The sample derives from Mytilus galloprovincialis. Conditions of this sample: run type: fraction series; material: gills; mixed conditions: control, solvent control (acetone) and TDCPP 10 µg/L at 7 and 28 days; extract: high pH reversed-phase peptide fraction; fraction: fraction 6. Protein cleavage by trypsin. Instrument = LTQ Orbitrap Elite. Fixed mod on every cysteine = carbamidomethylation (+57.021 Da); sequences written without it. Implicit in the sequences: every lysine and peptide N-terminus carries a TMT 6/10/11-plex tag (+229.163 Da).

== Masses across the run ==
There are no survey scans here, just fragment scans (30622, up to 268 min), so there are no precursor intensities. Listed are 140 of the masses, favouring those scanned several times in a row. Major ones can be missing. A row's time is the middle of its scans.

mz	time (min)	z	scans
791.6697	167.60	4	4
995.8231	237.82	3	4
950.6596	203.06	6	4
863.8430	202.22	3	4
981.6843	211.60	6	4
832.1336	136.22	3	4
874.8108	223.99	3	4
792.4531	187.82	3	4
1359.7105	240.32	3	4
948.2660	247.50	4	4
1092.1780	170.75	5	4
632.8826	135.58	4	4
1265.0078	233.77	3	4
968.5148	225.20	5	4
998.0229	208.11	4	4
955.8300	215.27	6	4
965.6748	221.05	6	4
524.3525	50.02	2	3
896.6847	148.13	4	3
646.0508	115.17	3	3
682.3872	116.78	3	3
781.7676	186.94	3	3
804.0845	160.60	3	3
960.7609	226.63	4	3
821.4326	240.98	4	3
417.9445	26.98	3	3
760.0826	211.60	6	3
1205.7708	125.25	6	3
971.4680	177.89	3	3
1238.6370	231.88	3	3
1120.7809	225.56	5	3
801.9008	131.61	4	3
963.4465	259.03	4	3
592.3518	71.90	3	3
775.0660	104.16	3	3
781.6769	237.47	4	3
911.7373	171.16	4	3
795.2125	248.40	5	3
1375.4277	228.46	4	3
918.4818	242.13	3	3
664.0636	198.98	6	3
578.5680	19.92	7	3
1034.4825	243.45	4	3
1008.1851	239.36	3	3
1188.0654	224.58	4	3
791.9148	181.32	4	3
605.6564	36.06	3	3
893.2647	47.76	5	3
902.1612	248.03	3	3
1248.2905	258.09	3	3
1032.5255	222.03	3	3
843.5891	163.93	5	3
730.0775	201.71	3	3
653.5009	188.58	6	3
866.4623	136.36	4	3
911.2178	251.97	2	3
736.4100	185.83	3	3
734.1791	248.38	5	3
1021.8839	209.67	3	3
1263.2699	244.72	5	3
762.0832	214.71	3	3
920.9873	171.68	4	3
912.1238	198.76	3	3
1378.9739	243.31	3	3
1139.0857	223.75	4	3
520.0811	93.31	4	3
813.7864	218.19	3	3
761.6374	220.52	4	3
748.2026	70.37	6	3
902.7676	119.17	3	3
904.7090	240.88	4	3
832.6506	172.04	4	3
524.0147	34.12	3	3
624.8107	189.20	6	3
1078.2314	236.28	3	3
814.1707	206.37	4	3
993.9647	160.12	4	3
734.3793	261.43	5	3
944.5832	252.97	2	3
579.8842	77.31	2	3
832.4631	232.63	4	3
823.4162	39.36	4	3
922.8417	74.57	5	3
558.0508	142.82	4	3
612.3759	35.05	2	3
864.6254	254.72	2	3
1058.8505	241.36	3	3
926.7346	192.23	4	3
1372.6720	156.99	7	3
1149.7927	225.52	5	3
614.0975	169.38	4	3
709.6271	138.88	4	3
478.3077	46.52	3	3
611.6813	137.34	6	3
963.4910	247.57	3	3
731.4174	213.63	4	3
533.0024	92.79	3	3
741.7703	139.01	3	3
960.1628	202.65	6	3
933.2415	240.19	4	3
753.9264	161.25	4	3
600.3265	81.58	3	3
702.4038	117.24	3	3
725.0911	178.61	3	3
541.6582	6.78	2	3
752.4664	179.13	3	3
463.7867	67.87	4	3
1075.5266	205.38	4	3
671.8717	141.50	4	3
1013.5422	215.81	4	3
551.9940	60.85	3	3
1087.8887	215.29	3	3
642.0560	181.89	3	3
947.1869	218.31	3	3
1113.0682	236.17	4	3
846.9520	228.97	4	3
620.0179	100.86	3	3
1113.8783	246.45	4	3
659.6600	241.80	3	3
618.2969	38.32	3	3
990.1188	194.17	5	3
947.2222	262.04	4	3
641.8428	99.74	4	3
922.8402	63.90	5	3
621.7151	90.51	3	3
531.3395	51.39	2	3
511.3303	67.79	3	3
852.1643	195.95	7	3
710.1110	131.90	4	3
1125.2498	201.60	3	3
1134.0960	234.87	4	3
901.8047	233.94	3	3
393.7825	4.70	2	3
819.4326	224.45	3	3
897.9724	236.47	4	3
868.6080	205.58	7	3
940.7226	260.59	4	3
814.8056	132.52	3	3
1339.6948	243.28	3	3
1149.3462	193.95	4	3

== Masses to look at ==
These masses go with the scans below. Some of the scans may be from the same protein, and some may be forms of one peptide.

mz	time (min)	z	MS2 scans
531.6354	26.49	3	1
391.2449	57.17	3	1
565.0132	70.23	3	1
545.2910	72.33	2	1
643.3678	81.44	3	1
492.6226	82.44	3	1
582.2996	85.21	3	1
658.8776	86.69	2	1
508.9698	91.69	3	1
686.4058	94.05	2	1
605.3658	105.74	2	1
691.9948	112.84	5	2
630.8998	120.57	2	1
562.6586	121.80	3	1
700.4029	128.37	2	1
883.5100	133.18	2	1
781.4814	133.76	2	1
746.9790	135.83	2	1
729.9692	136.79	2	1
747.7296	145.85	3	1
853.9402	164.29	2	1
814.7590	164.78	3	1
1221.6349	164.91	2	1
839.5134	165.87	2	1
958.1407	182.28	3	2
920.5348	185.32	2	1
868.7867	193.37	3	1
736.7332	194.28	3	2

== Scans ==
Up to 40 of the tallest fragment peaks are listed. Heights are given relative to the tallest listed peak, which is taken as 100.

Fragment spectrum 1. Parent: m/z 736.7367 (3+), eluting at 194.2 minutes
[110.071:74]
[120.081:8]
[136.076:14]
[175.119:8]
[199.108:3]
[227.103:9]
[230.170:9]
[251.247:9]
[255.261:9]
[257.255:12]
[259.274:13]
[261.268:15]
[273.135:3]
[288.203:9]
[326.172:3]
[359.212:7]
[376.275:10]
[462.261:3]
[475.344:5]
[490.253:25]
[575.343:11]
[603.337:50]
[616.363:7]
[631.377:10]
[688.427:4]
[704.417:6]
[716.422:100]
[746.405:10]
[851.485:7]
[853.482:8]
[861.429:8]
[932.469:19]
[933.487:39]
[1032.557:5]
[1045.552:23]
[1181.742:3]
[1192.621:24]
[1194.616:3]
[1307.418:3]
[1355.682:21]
Top candidate: ISWTTDVPEVFNDVK
Assignment confidence: 0.99
Fragment assignments:
* 376.275 = y1
* 475.344 = y2
* 704.417 = y4
* 851.485 = y5
* 746.405 = y11^2+
* 616.363 = b3
* 933.487 = b6
* 1032.557 = b7
* 120.081 = F immonium
* 230.170 = intact tag

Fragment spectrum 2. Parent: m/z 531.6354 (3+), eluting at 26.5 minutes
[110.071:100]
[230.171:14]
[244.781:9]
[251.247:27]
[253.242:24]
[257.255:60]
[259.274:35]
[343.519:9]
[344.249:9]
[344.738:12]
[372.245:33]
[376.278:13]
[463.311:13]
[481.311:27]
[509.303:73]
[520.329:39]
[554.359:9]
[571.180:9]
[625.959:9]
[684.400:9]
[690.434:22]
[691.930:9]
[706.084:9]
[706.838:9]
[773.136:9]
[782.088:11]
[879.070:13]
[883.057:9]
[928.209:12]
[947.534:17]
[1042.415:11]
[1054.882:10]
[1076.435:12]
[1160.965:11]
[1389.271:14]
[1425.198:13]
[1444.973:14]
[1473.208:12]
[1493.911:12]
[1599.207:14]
Top candidate: AAHHGEAGLGSK
Assignment confidence: 0.99
Fragment assignments:
* 376.278 = y1
* 463.311 = y2
* 520.329 = y3
* 690.434 = y5
* 947.534 = y8
* 372.245 = b2
* 509.303 = b3
* 344.249 = a2
* 481.311 = a3
* 110.071 = H immonium
* 230.171 = intact tag

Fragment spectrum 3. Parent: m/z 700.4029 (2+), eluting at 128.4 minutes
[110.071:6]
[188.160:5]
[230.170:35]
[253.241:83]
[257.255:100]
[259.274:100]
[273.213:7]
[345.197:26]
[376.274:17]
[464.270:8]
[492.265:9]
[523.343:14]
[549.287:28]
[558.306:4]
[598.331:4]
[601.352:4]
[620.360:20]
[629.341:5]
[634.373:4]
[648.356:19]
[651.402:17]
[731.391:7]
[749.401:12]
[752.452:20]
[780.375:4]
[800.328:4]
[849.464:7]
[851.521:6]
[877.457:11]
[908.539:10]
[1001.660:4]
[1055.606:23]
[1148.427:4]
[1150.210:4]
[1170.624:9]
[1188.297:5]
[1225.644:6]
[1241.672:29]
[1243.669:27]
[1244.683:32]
Top candidate: DFGVTQFK
Assignment confidence: 0.99
Fragment assignments:
* 376.274 = y1
* 523.343 = y2
* 651.402 = y3
* 752.452 = y4
* 851.521 = y5
* 908.539 = y6
* 1055.606 = y7
* 345.197 = b1
* 492.265 = b2
* 549.287 = b3
* 648.356 = b4
* 749.401 = b5
* 877.457 = b6
* 634.373 = y3-NH3
* 731.391 = b5-H2O
* 464.270 = a2
* 620.360 = a4
* 849.464 = a6
* 230.170 = intact tag

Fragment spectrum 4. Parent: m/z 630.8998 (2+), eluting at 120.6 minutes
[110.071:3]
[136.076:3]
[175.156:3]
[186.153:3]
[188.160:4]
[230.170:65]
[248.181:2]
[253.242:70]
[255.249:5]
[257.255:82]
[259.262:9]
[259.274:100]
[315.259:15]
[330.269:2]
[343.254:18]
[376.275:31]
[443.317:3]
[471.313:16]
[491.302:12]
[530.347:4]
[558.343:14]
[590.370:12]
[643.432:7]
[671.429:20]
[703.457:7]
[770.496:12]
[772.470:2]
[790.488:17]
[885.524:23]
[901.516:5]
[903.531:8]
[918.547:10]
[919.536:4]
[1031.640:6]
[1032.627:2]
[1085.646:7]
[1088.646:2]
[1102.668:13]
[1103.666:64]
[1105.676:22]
Top candidate: LQSLVDK
Assignment confidence: 0.98
Fragment assignments:
* 376.275 = y1
* 491.302 = y2
* 590.370 = y3
* 703.457 = y4
* 790.488 = y5
* 918.547 = y6
* 343.254 = b1
* 471.313 = b2
* 558.343 = b3
* 671.429 = b4
* 770.496 = b5
* 885.524 = b6
* 772.470 = y5-H2O
* 901.516 = y6-NH3
* 315.259 = a1
* 443.317 = a2
* 530.347 = a3
* 643.432 = a4
* 230.170 = intact tag

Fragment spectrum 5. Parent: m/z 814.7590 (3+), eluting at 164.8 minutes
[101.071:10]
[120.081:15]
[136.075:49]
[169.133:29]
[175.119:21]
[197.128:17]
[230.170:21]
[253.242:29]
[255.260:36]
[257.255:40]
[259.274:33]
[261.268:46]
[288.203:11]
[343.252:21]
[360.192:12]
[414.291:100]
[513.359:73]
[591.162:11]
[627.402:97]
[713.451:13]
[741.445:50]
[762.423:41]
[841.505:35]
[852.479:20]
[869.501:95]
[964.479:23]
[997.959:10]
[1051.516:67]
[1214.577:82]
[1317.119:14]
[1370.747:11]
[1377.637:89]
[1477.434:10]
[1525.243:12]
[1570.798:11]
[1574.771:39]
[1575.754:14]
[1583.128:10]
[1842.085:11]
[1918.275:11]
Top candidate: LAVNNQPVYYSSDNVFNIR
Assignment confidence: 0.99
Fragment assignments:
* 175.119 = y1
* 288.203 = y2
* 762.423 = y6
* 964.479 = y8
* 1051.516 = y9
* 1214.577 = y10
* 1377.637 = y11
* 343.252 = b1
* 414.291 = b2
* 513.359 = b3
* 627.402 = b4
* 741.445 = b5
* 869.501 = b6
* 852.479 = b6-NH3
* 713.451 = a5
* 841.505 = a6
* 169.133 = internal-PV-CO
* 197.128 = internal-PV
* 360.192 = internal-PVY
* 101.071 = Q immonium
* 120.081 = F immonium
* 136.075 = Y immonium
* 230.170 = intact tag

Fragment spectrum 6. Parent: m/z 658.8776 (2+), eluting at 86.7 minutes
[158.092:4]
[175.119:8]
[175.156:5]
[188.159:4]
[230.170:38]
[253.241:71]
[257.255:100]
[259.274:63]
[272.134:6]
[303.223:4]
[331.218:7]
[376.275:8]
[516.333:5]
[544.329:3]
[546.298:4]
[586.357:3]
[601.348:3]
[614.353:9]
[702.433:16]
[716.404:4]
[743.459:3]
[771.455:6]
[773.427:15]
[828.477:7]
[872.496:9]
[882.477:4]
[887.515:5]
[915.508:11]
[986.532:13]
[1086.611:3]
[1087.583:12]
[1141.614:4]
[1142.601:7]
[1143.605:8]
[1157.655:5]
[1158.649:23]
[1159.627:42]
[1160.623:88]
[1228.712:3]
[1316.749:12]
Top candidate: TNVGGIGSIGGR
Assignment confidence: 0.99
Fragment assignments:
* 175.119 = y1
* 546.298 = y6
* 716.404 = y8
* 773.427 = y9
* 872.496 = y10
* 986.532 = y11
* 331.218 = b1
* 544.329 = b3
* 601.348 = b4
* 771.455 = b6
* 828.477 = b7
* 915.508 = b8
* 158.092 = y1-NH3
* 272.134 = y3-NH3
* 303.223 = a1
* 516.333 = a3
* 743.459 = a6
* 887.515 = a8
* 1316.749 = precursor
* 230.170 = intact tag

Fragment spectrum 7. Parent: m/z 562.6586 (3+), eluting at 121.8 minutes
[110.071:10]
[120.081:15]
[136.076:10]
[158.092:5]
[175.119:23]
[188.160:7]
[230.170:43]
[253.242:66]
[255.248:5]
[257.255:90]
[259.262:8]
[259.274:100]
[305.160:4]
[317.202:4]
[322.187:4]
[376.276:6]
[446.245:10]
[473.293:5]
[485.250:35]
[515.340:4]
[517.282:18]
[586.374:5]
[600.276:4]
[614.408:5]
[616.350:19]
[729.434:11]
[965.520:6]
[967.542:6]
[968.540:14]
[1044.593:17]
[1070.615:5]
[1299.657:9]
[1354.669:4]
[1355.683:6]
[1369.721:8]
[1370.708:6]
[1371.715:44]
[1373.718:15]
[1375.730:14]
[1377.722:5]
Top candidate: SEAVLKDYFR
Assignment confidence: 0.99
Fragment assignments:
* 175.119 = y1
* 322.187 = y2
* 485.250 = y3
* 600.276 = y4
* 1070.615 = y6
* 317.202 = b1
* 446.245 = b2
* 517.282 = b3
* 616.350 = b4
* 729.434 = b5
* 158.092 = y1-NH3
* 305.160 = y2-NH3
* 586.374 = internal-LKD
* 120.081 = F immonium
* 136.076 = Y immonium
* 230.170 = intact tag

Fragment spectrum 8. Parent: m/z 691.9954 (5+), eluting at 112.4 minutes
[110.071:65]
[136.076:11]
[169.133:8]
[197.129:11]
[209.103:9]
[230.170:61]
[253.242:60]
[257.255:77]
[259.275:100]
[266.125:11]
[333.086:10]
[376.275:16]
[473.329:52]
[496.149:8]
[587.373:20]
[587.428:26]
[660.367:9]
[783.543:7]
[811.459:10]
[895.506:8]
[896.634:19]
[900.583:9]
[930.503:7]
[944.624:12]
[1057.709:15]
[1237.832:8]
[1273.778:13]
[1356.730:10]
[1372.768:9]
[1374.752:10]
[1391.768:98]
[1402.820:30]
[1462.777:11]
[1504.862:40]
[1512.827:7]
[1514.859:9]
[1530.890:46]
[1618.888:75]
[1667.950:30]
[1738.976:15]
Top candidate: KPVIYCGDLNVAHQETDLKNPK
Assignment confidence: 0.99
Fragment assignments:
* 376.275 = y1
* 473.329 = y2
* 587.373 = y3
* 944.624 = y4
* 1057.709 = y5
* 1273.778 = y7
* 1402.820 = y8
* 1530.890 = y9
* 1667.950 = y10
* 1738.976 = y11
* 587.428 = b1
* 783.543 = b3
* 896.634 = b4
* 1391.768 = b8
* 1504.862 = b9
* 1618.888 = b10
* 1374.752 = b8-NH3
* 169.133 = internal-PV-CO
* 197.129 = internal-PV
* 209.103 = internal-AH
* 266.125 = internal-HQ
* 333.086 = internal-CGD
* 496.149 = internal-YCGD
* 110.071 = H immonium
* 136.076 = Y immonium
* 230.170 = intact tag

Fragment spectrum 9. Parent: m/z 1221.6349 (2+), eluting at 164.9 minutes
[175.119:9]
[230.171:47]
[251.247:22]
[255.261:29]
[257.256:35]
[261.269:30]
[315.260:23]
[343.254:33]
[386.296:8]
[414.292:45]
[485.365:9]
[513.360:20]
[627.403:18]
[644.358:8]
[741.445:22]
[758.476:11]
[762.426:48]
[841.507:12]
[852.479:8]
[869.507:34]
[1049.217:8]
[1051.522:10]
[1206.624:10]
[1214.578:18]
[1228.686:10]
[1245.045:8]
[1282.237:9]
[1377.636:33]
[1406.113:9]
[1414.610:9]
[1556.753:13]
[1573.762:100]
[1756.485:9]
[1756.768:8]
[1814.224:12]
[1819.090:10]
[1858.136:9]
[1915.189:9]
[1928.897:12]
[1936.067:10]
Same neutral mass as scan 5, at another charge and at about the same time. The peaks in common include that scan's b4, b5, b6, y1, y6, y9, y10 and y11.
Top candidate: LAVNNQPVYYSSDNVFNIR
Assignment confidence: 0.99
Fragment assignments:
* 175.119 = y1
* 762.426 = y6
* 1051.522 = y9
* 1214.578 = y10
* 1377.636 = y11
* 1573.762 = y13
* 343.254 = b1
* 414.292 = b2
* 513.360 = b3
* 627.403 = b4
* 741.445 = b5
* 869.507 = b6
* 1228.686 = b9
* 852.479 = b6-NH3
* 315.260 = a1
* 386.296 = a2
* 485.365 = a3
* 841.507 = a6
* 230.171 = intact tag

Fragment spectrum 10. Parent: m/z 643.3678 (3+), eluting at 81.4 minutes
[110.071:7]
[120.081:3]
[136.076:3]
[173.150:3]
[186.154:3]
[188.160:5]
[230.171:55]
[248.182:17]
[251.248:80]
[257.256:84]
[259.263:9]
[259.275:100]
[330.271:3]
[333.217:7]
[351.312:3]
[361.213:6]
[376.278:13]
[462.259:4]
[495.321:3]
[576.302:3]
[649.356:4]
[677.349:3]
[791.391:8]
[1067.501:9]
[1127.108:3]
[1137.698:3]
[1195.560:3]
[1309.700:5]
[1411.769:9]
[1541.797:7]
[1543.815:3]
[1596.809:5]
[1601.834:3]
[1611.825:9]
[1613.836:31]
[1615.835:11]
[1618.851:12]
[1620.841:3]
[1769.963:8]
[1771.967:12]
Top candidate: MTGGTNFEQKK
Assignment confidence: 0.90
Fragment assignments:
* 376.278 = y1
* 1137.698 = y5
* 361.213 = b1
* 462.259 = b2
* 576.302 = b4
* 677.349 = b5
* 791.391 = b6
* 1067.501 = b8
* 1195.560 = b9
* 333.217 = a1
* 649.356 = a5
* 120.081 = F immonium
* 230.171 = intact tag

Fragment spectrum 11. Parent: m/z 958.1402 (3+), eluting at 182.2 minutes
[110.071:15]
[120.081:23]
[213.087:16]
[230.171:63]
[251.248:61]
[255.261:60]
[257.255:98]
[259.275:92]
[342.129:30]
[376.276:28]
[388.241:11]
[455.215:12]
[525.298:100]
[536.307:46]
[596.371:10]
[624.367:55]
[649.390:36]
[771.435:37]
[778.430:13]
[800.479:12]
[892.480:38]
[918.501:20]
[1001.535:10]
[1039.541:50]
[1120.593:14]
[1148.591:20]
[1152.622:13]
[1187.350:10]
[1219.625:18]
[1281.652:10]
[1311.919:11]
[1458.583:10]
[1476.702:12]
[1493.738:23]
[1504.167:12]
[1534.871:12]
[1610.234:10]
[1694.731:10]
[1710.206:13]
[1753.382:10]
Top candidate: SAHVFFTEACPDELFNELCK
Assignment confidence: 0.99
Fragment assignments:
* 376.276 = y1
* 536.307 = y2
* 649.390 = y3
* 778.430 = y4
* 892.480 = y5
* 1039.541 = y6
* 1152.622 = y7
* 1281.652 = y8
* 1493.738 = y10
* 388.241 = b2
* 525.298 = b3
* 624.367 = b4
* 771.435 = b5
* 918.501 = b6
* 1148.591 = b8
* 1219.625 = b9
* 1476.702 = b11
* 1001.535 = b7-H2O
* 596.371 = a4
* 1120.593 = a8
* 213.087 = internal-PD
* 342.129 = internal-PDE
* 455.215 = internal-PDEL
* 110.071 = H immonium
* 120.081 = F immonium
* 230.171 = intact tag

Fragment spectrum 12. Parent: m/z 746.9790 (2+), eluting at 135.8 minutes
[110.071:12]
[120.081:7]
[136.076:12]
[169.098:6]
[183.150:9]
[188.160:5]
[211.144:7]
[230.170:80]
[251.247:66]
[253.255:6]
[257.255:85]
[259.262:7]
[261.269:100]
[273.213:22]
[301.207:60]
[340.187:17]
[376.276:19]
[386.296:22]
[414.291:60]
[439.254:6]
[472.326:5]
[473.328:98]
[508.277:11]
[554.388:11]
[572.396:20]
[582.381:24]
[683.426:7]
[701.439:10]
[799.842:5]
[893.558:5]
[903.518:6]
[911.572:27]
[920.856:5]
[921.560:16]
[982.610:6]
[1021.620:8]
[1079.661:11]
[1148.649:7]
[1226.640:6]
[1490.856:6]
Top candidate: ALPAPIEVPK
Assignment confidence: 0.99
Fragment assignments:
* 376.276 = y1
* 473.328 = y2
* 572.396 = y3
* 701.439 = y4
* 911.572 = y6
* 982.610 = y7
* 1079.661 = y8
* 301.207 = b1
* 414.291 = b2
* 582.381 = b4
* 921.560 = b7
* 554.388 = y3-H2O
* 683.426 = y4-H2O
* 893.558 = y6-H2O
* 273.213 = a1
* 386.296 = a2
* 169.098 = internal-PA
* 183.150 = internal-LP-CO
* 211.144 = internal-LP
* 340.187 = internal-PIE
* 439.254 = internal-PIEV
* 508.277 = internal-PAPIE
* 230.170 = intact tag

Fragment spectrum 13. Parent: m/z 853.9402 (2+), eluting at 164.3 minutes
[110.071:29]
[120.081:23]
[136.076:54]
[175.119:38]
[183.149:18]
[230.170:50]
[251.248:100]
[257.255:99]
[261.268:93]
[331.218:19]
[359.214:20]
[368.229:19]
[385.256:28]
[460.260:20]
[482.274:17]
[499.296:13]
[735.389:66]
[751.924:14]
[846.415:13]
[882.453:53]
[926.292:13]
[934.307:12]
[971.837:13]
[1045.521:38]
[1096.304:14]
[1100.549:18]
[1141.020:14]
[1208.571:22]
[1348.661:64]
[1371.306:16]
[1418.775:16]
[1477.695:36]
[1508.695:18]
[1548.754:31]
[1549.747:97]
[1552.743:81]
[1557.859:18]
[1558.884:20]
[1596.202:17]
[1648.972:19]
Top candidate: ETFQFYYNPLR
Assignment confidence: 0.99
Fragment assignments:
* 175.119 = y1
* 385.256 = y3
* 499.296 = y4
* 1100.549 = y8
* 1348.661 = y10
* 359.214 = b1
* 460.260 = b2
* 735.389 = b4
* 882.453 = b5
* 1045.521 = b6
* 1208.571 = b7
* 368.229 = y3-NH3
* 482.274 = y4-NH3
* 331.218 = a1
* 120.081 = F immonium
* 136.076 = Y immonium
* 230.170 = intact tag

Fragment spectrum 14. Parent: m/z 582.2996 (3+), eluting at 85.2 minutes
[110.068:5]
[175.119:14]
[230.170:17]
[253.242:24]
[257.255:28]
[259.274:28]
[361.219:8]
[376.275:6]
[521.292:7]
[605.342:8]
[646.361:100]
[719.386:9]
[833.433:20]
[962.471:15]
Top candidate: ISTDHENNMLSVR
Assignment confidence: 0.99
Fragment assignments:
* 175.119 = y1
* 361.219 = y3
* 605.342 = y5
* 719.386 = y6
* 833.433 = y7
* 962.471 = y8
* 646.361 = b4
* 230.170 = intact tag

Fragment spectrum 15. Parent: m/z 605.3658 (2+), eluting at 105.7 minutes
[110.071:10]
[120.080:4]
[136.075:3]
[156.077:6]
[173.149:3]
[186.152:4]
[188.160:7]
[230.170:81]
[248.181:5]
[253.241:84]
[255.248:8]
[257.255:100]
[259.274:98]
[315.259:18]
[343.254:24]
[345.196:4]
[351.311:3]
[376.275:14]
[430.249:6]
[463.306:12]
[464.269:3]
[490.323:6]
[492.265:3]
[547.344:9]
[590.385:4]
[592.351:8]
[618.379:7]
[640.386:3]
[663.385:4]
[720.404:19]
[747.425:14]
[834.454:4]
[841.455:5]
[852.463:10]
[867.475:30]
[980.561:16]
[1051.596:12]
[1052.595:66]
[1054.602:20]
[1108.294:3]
Top candidate: LFGAESK
Assignment confidence: 0.99
Fragment assignments:
* 376.275 = y1
* 463.306 = y2
* 592.351 = y3
* 663.385 = y4
* 720.404 = y5
* 867.475 = y6
* 343.254 = b1
* 490.323 = b2
* 547.344 = b3
* 618.379 = b4
* 747.425 = b5
* 834.454 = b6
* 315.259 = a1
* 590.385 = a4
* 120.080 = F immonium
* 230.170 = intact tag

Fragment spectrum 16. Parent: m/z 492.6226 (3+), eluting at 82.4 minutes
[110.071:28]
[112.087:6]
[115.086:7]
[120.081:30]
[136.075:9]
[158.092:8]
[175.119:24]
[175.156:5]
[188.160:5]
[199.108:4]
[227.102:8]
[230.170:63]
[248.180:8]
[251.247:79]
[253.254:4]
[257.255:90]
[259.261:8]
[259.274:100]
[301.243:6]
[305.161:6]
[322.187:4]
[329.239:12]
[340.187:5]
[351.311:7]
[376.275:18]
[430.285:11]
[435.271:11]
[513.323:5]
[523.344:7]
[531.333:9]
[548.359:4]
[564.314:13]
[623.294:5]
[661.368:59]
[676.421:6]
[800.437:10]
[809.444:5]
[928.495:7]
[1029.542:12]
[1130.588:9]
Top candidate: VTTQRPELFR
Assignment confidence: 0.99
Fragment assignments:
* 175.119 = y1
* 322.187 = y2
* 435.271 = y3
* 564.314 = y4
* 661.368 = y5
* 329.239 = b1
* 430.285 = b2
* 531.333 = b3
* 158.092 = y1-NH3
* 305.161 = y2-NH3
* 800.437 = y6-NH3
* 928.495 = y7-NH3
* 1029.542 = y8-NH3
* 1130.588 = y9-NH3
* 513.323 = b3-H2O
* 301.243 = a1
* 340.187 = internal-PEL
* 112.087 = R-NH3 immonium
* 120.081 = F immonium
* 230.170 = intact tag

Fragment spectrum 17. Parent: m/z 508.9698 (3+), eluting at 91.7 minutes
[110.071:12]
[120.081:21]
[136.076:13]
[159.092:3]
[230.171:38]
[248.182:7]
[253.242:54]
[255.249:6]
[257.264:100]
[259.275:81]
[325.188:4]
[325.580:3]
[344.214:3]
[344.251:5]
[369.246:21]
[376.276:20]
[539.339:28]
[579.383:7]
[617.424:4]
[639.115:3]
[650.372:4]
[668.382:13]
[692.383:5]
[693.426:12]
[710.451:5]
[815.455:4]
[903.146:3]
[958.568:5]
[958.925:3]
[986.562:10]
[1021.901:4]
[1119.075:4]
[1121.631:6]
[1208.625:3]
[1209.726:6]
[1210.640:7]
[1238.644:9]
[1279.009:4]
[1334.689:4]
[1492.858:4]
Top candidate: RPLNFEYK
Assignment confidence: 0.99
Fragment assignments:
* 376.276 = y1
* 539.339 = y2
* 668.382 = y3
* 815.455 = y4
* 710.451 = b4
* 986.562 = b6
* 650.372 = y3-H2O
* 579.383 = b3-NH3
* 693.426 = b4-NH3
* 958.568 = a6
* 325.188 = internal-PLN
* 120.081 = F immonium
* 136.076 = Y immonium
* 230.171 = intact tag

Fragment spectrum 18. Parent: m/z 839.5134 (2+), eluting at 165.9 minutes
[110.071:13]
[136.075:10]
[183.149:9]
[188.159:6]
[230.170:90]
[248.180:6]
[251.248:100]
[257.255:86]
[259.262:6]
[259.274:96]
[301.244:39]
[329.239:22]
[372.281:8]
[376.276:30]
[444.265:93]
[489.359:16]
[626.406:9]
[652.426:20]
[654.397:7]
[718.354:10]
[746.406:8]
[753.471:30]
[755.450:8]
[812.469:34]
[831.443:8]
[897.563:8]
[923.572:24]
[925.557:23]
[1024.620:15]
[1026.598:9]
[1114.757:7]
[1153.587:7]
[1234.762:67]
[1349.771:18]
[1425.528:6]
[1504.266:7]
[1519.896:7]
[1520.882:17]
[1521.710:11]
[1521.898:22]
Top candidate: VDPLTGITYIK
Assignment confidence: 0.99
Fragment assignments:
* 376.276 = y1
* 489.359 = y2
* 652.426 = y3
* 753.471 = y4
* 923.572 = y6
* 1024.620 = y7
* 1234.762 = y9
* 1349.771 = y10
* 329.239 = b1
* 444.265 = b2
* 654.397 = b4
* 755.450 = b5
* 812.469 = b6
* 925.557 = b7
* 1026.598 = b8
* 301.244 = a1
* 626.406 = a4
* 897.563 = a7
* 136.075 = Y immonium
* 230.170 = intact tag

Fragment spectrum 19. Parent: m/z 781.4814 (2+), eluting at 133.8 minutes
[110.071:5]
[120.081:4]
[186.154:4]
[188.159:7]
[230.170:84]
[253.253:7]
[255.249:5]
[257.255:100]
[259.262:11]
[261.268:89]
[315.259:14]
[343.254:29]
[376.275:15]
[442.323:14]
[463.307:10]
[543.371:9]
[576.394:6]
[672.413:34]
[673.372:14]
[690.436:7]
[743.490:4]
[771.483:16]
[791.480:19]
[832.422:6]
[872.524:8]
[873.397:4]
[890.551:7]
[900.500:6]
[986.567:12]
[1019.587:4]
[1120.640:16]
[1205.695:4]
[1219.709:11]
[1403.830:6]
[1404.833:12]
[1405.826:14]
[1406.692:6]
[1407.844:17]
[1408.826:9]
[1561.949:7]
Top candidate: LVTEVTNLSK
Assignment confidence: 0.99
Fragment assignments:
* 376.275 = y1
* 463.307 = y2
* 576.394 = y3
* 690.436 = y4
* 791.480 = y5
* 890.551 = y6
* 1019.587 = y7
* 1120.640 = y8
* 1219.709 = y9
* 343.254 = b1
* 442.323 = b2
* 543.371 = b3
* 672.413 = b4
* 771.483 = b5
* 872.524 = b6
* 986.567 = b7
* 315.259 = a1
* 743.490 = a5
* 1561.949 = precursor
* 230.170 = intact tag

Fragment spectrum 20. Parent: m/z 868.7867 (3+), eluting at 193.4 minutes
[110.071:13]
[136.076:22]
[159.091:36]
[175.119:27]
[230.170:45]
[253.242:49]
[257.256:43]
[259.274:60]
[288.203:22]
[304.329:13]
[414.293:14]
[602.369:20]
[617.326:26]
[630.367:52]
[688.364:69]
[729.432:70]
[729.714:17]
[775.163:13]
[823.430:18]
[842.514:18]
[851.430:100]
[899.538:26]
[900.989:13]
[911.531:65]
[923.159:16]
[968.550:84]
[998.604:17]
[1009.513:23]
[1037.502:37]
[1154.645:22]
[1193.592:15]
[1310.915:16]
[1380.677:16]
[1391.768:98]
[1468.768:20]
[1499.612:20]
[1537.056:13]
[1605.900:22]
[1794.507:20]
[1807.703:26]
Top candidate: LCNAYWVGQESVGPNIEGLIR
Assignment confidence: 0.99
Fragment assignments:
* 175.119 = y1
* 288.203 = y2
* 911.531 = y8
* 968.550 = y9
* 1154.645 = y11
* 1468.768 = y14
* 617.326 = b3
* 688.364 = b4
* 851.430 = b5
* 1037.502 = b6
* 1193.592 = b8
* 823.430 = a5
* 1009.513 = a6
* 136.076 = Y immonium
* 159.091 = W immonium
* 230.170 = intact tag
Looks chimeric with: ALSEVIGVTLPYDKLEEIR/3 at m/z 868.51, with b2 414.293, b4 630.367, b5 729.432, b6 842.514, b7 899.538, b8 998.604, y9 1391.768, y11 1605.900

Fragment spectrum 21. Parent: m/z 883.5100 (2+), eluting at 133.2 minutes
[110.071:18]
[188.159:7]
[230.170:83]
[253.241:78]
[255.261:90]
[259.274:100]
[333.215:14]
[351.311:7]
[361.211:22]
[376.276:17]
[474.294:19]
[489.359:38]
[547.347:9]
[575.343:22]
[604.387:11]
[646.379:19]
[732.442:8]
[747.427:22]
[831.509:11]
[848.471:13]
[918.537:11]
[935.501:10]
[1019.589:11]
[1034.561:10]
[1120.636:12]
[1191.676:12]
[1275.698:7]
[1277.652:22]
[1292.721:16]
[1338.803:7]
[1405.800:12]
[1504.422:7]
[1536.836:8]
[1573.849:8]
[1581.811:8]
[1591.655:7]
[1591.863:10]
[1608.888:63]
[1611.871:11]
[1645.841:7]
Top candidate: MLTATTSVQDLK
Assignment confidence: 0.99
Fragment assignments:
* 376.276 = y1
* 489.359 = y2
* 604.387 = y3
* 732.442 = y4
* 831.509 = y5
* 918.537 = y6
* 1019.589 = y7
* 1120.636 = y8
* 1191.676 = y9
* 1292.721 = y10
* 1405.800 = y11
* 361.211 = b1
* 474.294 = b2
* 575.343 = b3
* 646.379 = b4
* 747.427 = b5
* 848.471 = b6
* 935.501 = b7
* 1034.561 = b8
* 1277.652 = b10
* 1275.698 = y10-NH3
* 333.215 = a1
* 547.347 = a3
* 230.170 = intact tag

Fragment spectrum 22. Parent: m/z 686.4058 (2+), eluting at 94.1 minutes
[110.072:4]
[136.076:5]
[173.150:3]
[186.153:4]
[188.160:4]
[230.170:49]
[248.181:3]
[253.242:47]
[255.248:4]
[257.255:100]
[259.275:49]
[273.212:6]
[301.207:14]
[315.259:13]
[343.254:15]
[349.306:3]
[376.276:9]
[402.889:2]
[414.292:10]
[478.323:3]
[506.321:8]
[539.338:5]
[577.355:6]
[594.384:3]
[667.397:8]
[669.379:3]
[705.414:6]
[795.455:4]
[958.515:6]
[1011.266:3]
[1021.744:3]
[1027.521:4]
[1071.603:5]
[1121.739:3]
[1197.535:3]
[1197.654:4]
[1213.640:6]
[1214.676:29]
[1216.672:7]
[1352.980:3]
Top candidate: ALYQQYK
Assignment confidence: 0.99
Fragment assignments:
* 376.276 = y1
* 539.338 = y2
* 667.397 = y3
* 795.455 = y4
* 958.515 = y5
* 1071.603 = y6
* 301.207 = b1
* 414.292 = b2
* 577.355 = b3
* 705.414 = b4
* 273.212 = a1
* 136.076 = Y immonium
* 230.170 = intact tag

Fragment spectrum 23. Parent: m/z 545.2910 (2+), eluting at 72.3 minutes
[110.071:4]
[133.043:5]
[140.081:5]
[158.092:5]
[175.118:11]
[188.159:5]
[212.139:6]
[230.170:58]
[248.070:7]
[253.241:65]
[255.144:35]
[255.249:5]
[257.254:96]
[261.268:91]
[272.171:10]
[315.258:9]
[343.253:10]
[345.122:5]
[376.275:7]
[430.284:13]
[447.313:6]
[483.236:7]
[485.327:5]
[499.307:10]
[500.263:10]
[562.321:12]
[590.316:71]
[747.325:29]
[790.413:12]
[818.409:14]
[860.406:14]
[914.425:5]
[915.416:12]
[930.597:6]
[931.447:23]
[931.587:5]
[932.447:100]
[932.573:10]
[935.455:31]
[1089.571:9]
Top candidate: ISCPMPR
Assignment confidence: 0.99
Fragment assignments:
* 175.118 = y1
* 272.171 = y2
* 500.263 = y4
* 747.325 = y6
* 343.253 = b1
* 430.284 = b2
* 590.316 = b3
* 818.409 = b5
* 158.092 = y1-NH3
* 255.144 = y2-NH3
* 483.236 = y4-NH3
* 315.258 = a1
* 562.321 = a3
* 790.413 = a5
* 1089.571 = precursor
* 345.122 = internal-SCP
* 133.043 = C(cam) immonium
* 230.170 = intact tag

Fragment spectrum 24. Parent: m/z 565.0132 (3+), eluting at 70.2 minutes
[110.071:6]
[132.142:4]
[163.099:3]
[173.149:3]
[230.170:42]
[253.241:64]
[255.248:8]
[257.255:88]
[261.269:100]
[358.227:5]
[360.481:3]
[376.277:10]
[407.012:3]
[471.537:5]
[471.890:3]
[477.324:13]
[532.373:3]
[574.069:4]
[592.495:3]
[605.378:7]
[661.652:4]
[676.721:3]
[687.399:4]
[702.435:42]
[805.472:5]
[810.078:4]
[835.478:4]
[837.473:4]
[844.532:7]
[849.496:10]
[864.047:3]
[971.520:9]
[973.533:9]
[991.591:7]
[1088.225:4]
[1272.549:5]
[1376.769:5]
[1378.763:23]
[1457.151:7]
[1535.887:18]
Top candidate: QKEFPQTK
Assignment confidence: 0.99
Fragment assignments:
* 376.277 = y1
* 477.324 = y2
* 605.378 = y3
* 702.435 = y4
* 849.496 = y5
* 358.227 = b1
* 844.532 = b3
* 991.591 = b4
* 230.170 = intact tag

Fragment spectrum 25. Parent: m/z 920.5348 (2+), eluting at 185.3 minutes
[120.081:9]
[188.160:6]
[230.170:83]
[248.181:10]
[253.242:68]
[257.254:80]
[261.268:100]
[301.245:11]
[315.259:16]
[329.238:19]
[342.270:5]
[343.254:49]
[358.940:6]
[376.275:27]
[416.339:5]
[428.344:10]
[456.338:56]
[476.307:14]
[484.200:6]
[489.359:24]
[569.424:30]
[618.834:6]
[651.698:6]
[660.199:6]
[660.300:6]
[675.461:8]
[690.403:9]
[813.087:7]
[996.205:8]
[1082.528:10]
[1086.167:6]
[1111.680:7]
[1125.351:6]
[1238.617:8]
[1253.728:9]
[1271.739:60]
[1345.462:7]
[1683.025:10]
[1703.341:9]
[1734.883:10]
Top candidate: VFVDGGDYVGLLK
Assignment confidence: 0.99
Fragment assignments:
* 376.275 = y1
* 489.359 = y2
* 329.238 = b1
* 476.307 = b2
* 690.403 = b4
* 1082.528 = b8
* 1238.617 = b10
* 301.245 = a1
* 120.081 = F immonium
* 230.170 = intact tag

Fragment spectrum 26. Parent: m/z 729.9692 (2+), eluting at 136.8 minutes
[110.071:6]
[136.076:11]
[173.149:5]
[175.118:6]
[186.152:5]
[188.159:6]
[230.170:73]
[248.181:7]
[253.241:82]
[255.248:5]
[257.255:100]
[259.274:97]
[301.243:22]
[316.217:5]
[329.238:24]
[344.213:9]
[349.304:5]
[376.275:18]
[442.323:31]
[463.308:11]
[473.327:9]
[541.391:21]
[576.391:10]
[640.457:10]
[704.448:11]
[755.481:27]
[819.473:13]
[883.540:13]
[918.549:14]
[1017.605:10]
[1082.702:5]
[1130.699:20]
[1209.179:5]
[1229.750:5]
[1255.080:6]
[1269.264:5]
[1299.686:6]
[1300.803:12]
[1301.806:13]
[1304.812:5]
Top candidate: VLVVDQLSK
Assignment confidence: 0.99
Fragment assignments:
* 376.275 = y1
* 463.308 = y2
* 576.391 = y3
* 704.448 = y4
* 819.473 = y5
* 918.549 = y6
* 1017.605 = y7
* 1130.699 = y8
* 329.238 = b1
* 442.323 = b2
* 541.391 = b3
* 640.457 = b4
* 755.481 = b5
* 883.540 = b6
* 344.213 = y4-NH3^2+
* 301.243 = a1
* 230.170 = intact tag

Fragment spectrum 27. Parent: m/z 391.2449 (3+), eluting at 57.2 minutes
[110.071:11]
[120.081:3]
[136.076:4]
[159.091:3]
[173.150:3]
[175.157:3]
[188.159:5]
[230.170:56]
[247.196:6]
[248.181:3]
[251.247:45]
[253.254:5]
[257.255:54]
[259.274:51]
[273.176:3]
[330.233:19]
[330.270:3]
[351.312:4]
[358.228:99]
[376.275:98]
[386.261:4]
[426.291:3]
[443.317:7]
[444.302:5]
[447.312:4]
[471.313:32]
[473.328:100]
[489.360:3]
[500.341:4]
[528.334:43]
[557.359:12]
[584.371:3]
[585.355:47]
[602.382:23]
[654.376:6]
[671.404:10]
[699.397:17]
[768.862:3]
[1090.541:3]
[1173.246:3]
Top candidate: QLGGNPK
Assignment confidence: 0.99
Fragment assignments:
* 376.275 = y1
* 473.328 = y2
* 358.228 = b1
* 471.313 = b2
* 528.334 = b3
* 585.355 = b4
* 699.397 = b5
* 330.233 = a1
* 443.317 = a2
* 500.341 = a3
* 557.359 = a4
* 671.404 = a5
* 230.170 = intact tag

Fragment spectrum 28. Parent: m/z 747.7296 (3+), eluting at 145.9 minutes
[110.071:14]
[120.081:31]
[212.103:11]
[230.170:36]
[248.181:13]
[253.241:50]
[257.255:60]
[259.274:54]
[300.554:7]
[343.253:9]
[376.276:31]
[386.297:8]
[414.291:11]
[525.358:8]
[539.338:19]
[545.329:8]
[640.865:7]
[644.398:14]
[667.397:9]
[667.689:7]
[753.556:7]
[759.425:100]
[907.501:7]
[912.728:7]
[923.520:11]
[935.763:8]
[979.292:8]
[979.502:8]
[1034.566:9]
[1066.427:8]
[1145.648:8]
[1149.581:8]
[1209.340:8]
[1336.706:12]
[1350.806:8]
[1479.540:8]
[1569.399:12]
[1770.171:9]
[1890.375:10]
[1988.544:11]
Top candidate: ALMVDFQNPNNTQYK
Assignment confidence: 0.98
Fragment assignments:
* 376.276 = y1
* 539.338 = y2
* 667.397 = y3
* 414.291 = b2
* 545.329 = b3
* 644.398 = b4
* 759.425 = b5
* 979.502 = y6-NH3
* 386.297 = a2
* 120.081 = F immonium
* 230.170 = intact tag

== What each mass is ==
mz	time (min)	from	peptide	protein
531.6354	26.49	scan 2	AAHHGEAGLGSK	NAD(P)H oxidase (H2O2-forming) (A0A8B6GX76)
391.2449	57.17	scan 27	QLGGNPK	Dyp-type peroxidase C-terminal domain-containing protein (A0A8B6GYJ9)
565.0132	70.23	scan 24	QKEFPQTK	NAD(P)H oxidase (H2O2-forming) (A0A8B6GX76)
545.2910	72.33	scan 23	ISCPMPR	Uncharacterized protein (A0A8B6DK78)
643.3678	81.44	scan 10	MTGGTNFEQKK	Dyp-type peroxidase C-terminal domain-containing protein (A0A8B6GYJ9)
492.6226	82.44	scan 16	VTTQRPELFR	Selenoprotein N (A0A8B6GKX8)
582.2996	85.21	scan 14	ISTDHENNMLSVR	NAD(P)H oxidase (H2O2-forming) (A0A8B6GX76)
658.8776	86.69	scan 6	TNVGGIGSIGGR	Uncharacterized protein (A0A8B6BT83)
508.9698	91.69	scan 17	RPLNFEYK	NAD(P)H oxidase (H2O2-forming) (A0A8B6GX76)
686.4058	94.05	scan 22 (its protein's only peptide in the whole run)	ALYQQYK	Poly [ADP-ribose] polymerase (A0A3L5TUW0) (rests on one peptide)
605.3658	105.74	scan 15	LFGAESK	Serine/threonine-protein phosphatase (A0A8B6GWK8)
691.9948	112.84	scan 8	KPVIYCGDLNVAHQETDLKNPK	DNA-(apurinic or apyrimidinic site) endonuclease (A0A8B6E5F8)
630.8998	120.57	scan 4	LQSLVDK	Dyp-type peroxidase C-terminal domain-containing protein (A0A8B6GYJ9)
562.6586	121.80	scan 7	SEAVLKDYFR	Uncharacterized protein (A0A8B6DK78)
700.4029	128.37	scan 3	DFGVTQFK	Selenoprotein N (A0A8B6GKX8)
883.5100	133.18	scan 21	MLTATTSVQDLK	Uncharacterized protein (A0A8B6DK78)
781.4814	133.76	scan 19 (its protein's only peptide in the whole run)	LVTEVTNLSK	H-type lectin domain-containing protein (A0A8B6BIQ7) (rests on one peptide)
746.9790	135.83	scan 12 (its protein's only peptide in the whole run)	ALPAPIEVPK	U4/U6 small nuclear ribonucleoprotein Prp31 (A0A8B6HMH7) (rests on one peptide)
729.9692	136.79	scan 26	VLVVDQLSK	Syntaxin-binding protein 1 (A0A8B6D5V0)
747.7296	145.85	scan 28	ALMVDFQNPNNTQYK	Syntaxin-binding protein 1 (A0A8B6D5V0)
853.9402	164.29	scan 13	ETFQFYYNPLR	Syntaxin-binding protein 1 (A0A8B6D5V0)
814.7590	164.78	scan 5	LAVNNQPVYYSSDNVFNIR	Uncharacterized protein (A0A8B6DK78)
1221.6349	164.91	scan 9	LAVNNQPVYYSSDNVFNIR	Uncharacterized protein (A0A8B6DK78)
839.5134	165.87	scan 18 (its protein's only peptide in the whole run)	VDPLTGITYIK	Adenylate/nucleoside-diphosphate kinase (A0A8B6EXD2) (rests on one peptide)
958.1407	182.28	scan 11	SAHVFFTEACPDELFNELCK	Syntaxin-binding protein 1 (A0A8B6D5V0)
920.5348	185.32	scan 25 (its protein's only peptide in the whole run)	VFVDGGDYVGLLK	ER membrane protein complex subunit 7 beta-sandwich domain-containing protein (A0A8B6FJI8) (rests on one peptide)
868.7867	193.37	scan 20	LCNAYWVGQESVGPNIEGLIR	NAD(P)H oxidase (H2O2-forming) (A0A8B6GX76)
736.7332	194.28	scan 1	ISWTTDVPEVFNDVK	Uncharacterized protein (A0A8B6DK78)

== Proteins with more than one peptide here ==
- Scans 1, 5, 7, 9, 21 and 23: 5 peptides of Uncharacterized protein (MGAL_10B005571, A0A8B6DK78). These scans cover residues 87-96, 208-226, 241-267 and 665-671 of its 724 residues.
- Scans 2, 14, 17, 20 and 24: 5 peptides of NAD(P)H oxidase (H2O2-forming) (MGAL_10B090349, A0A8B6GX76). These scans cover residues 78-89, 395-415, 746-758, 1040-1047 and 1313-1320 of its 1571 residues.
- Scans 3 and 16: 2 peptides of Selenoprotein N (MGAL_10B081934, A0A8B6GKX8). These scans cover residues 304-311 and 595-604 of its 639 residues.
- Scans 4, 10 and 27: 3 peptides of Dyp-type peroxidase C-terminal domain-containing protein (MGAL_10B038734, A0A8B6GYJ9). These scans cover residues 117-123, 149-155 and 298-308 of its 385 residues.
- Scans 11, 13, 26 and 28: 4 peptides of Syntaxin-binding protein 1 (MGAL_10B055939, A0A8B6D5V0). These scans cover residues 27-35, 83-117 and 148-158 of its 531 residues.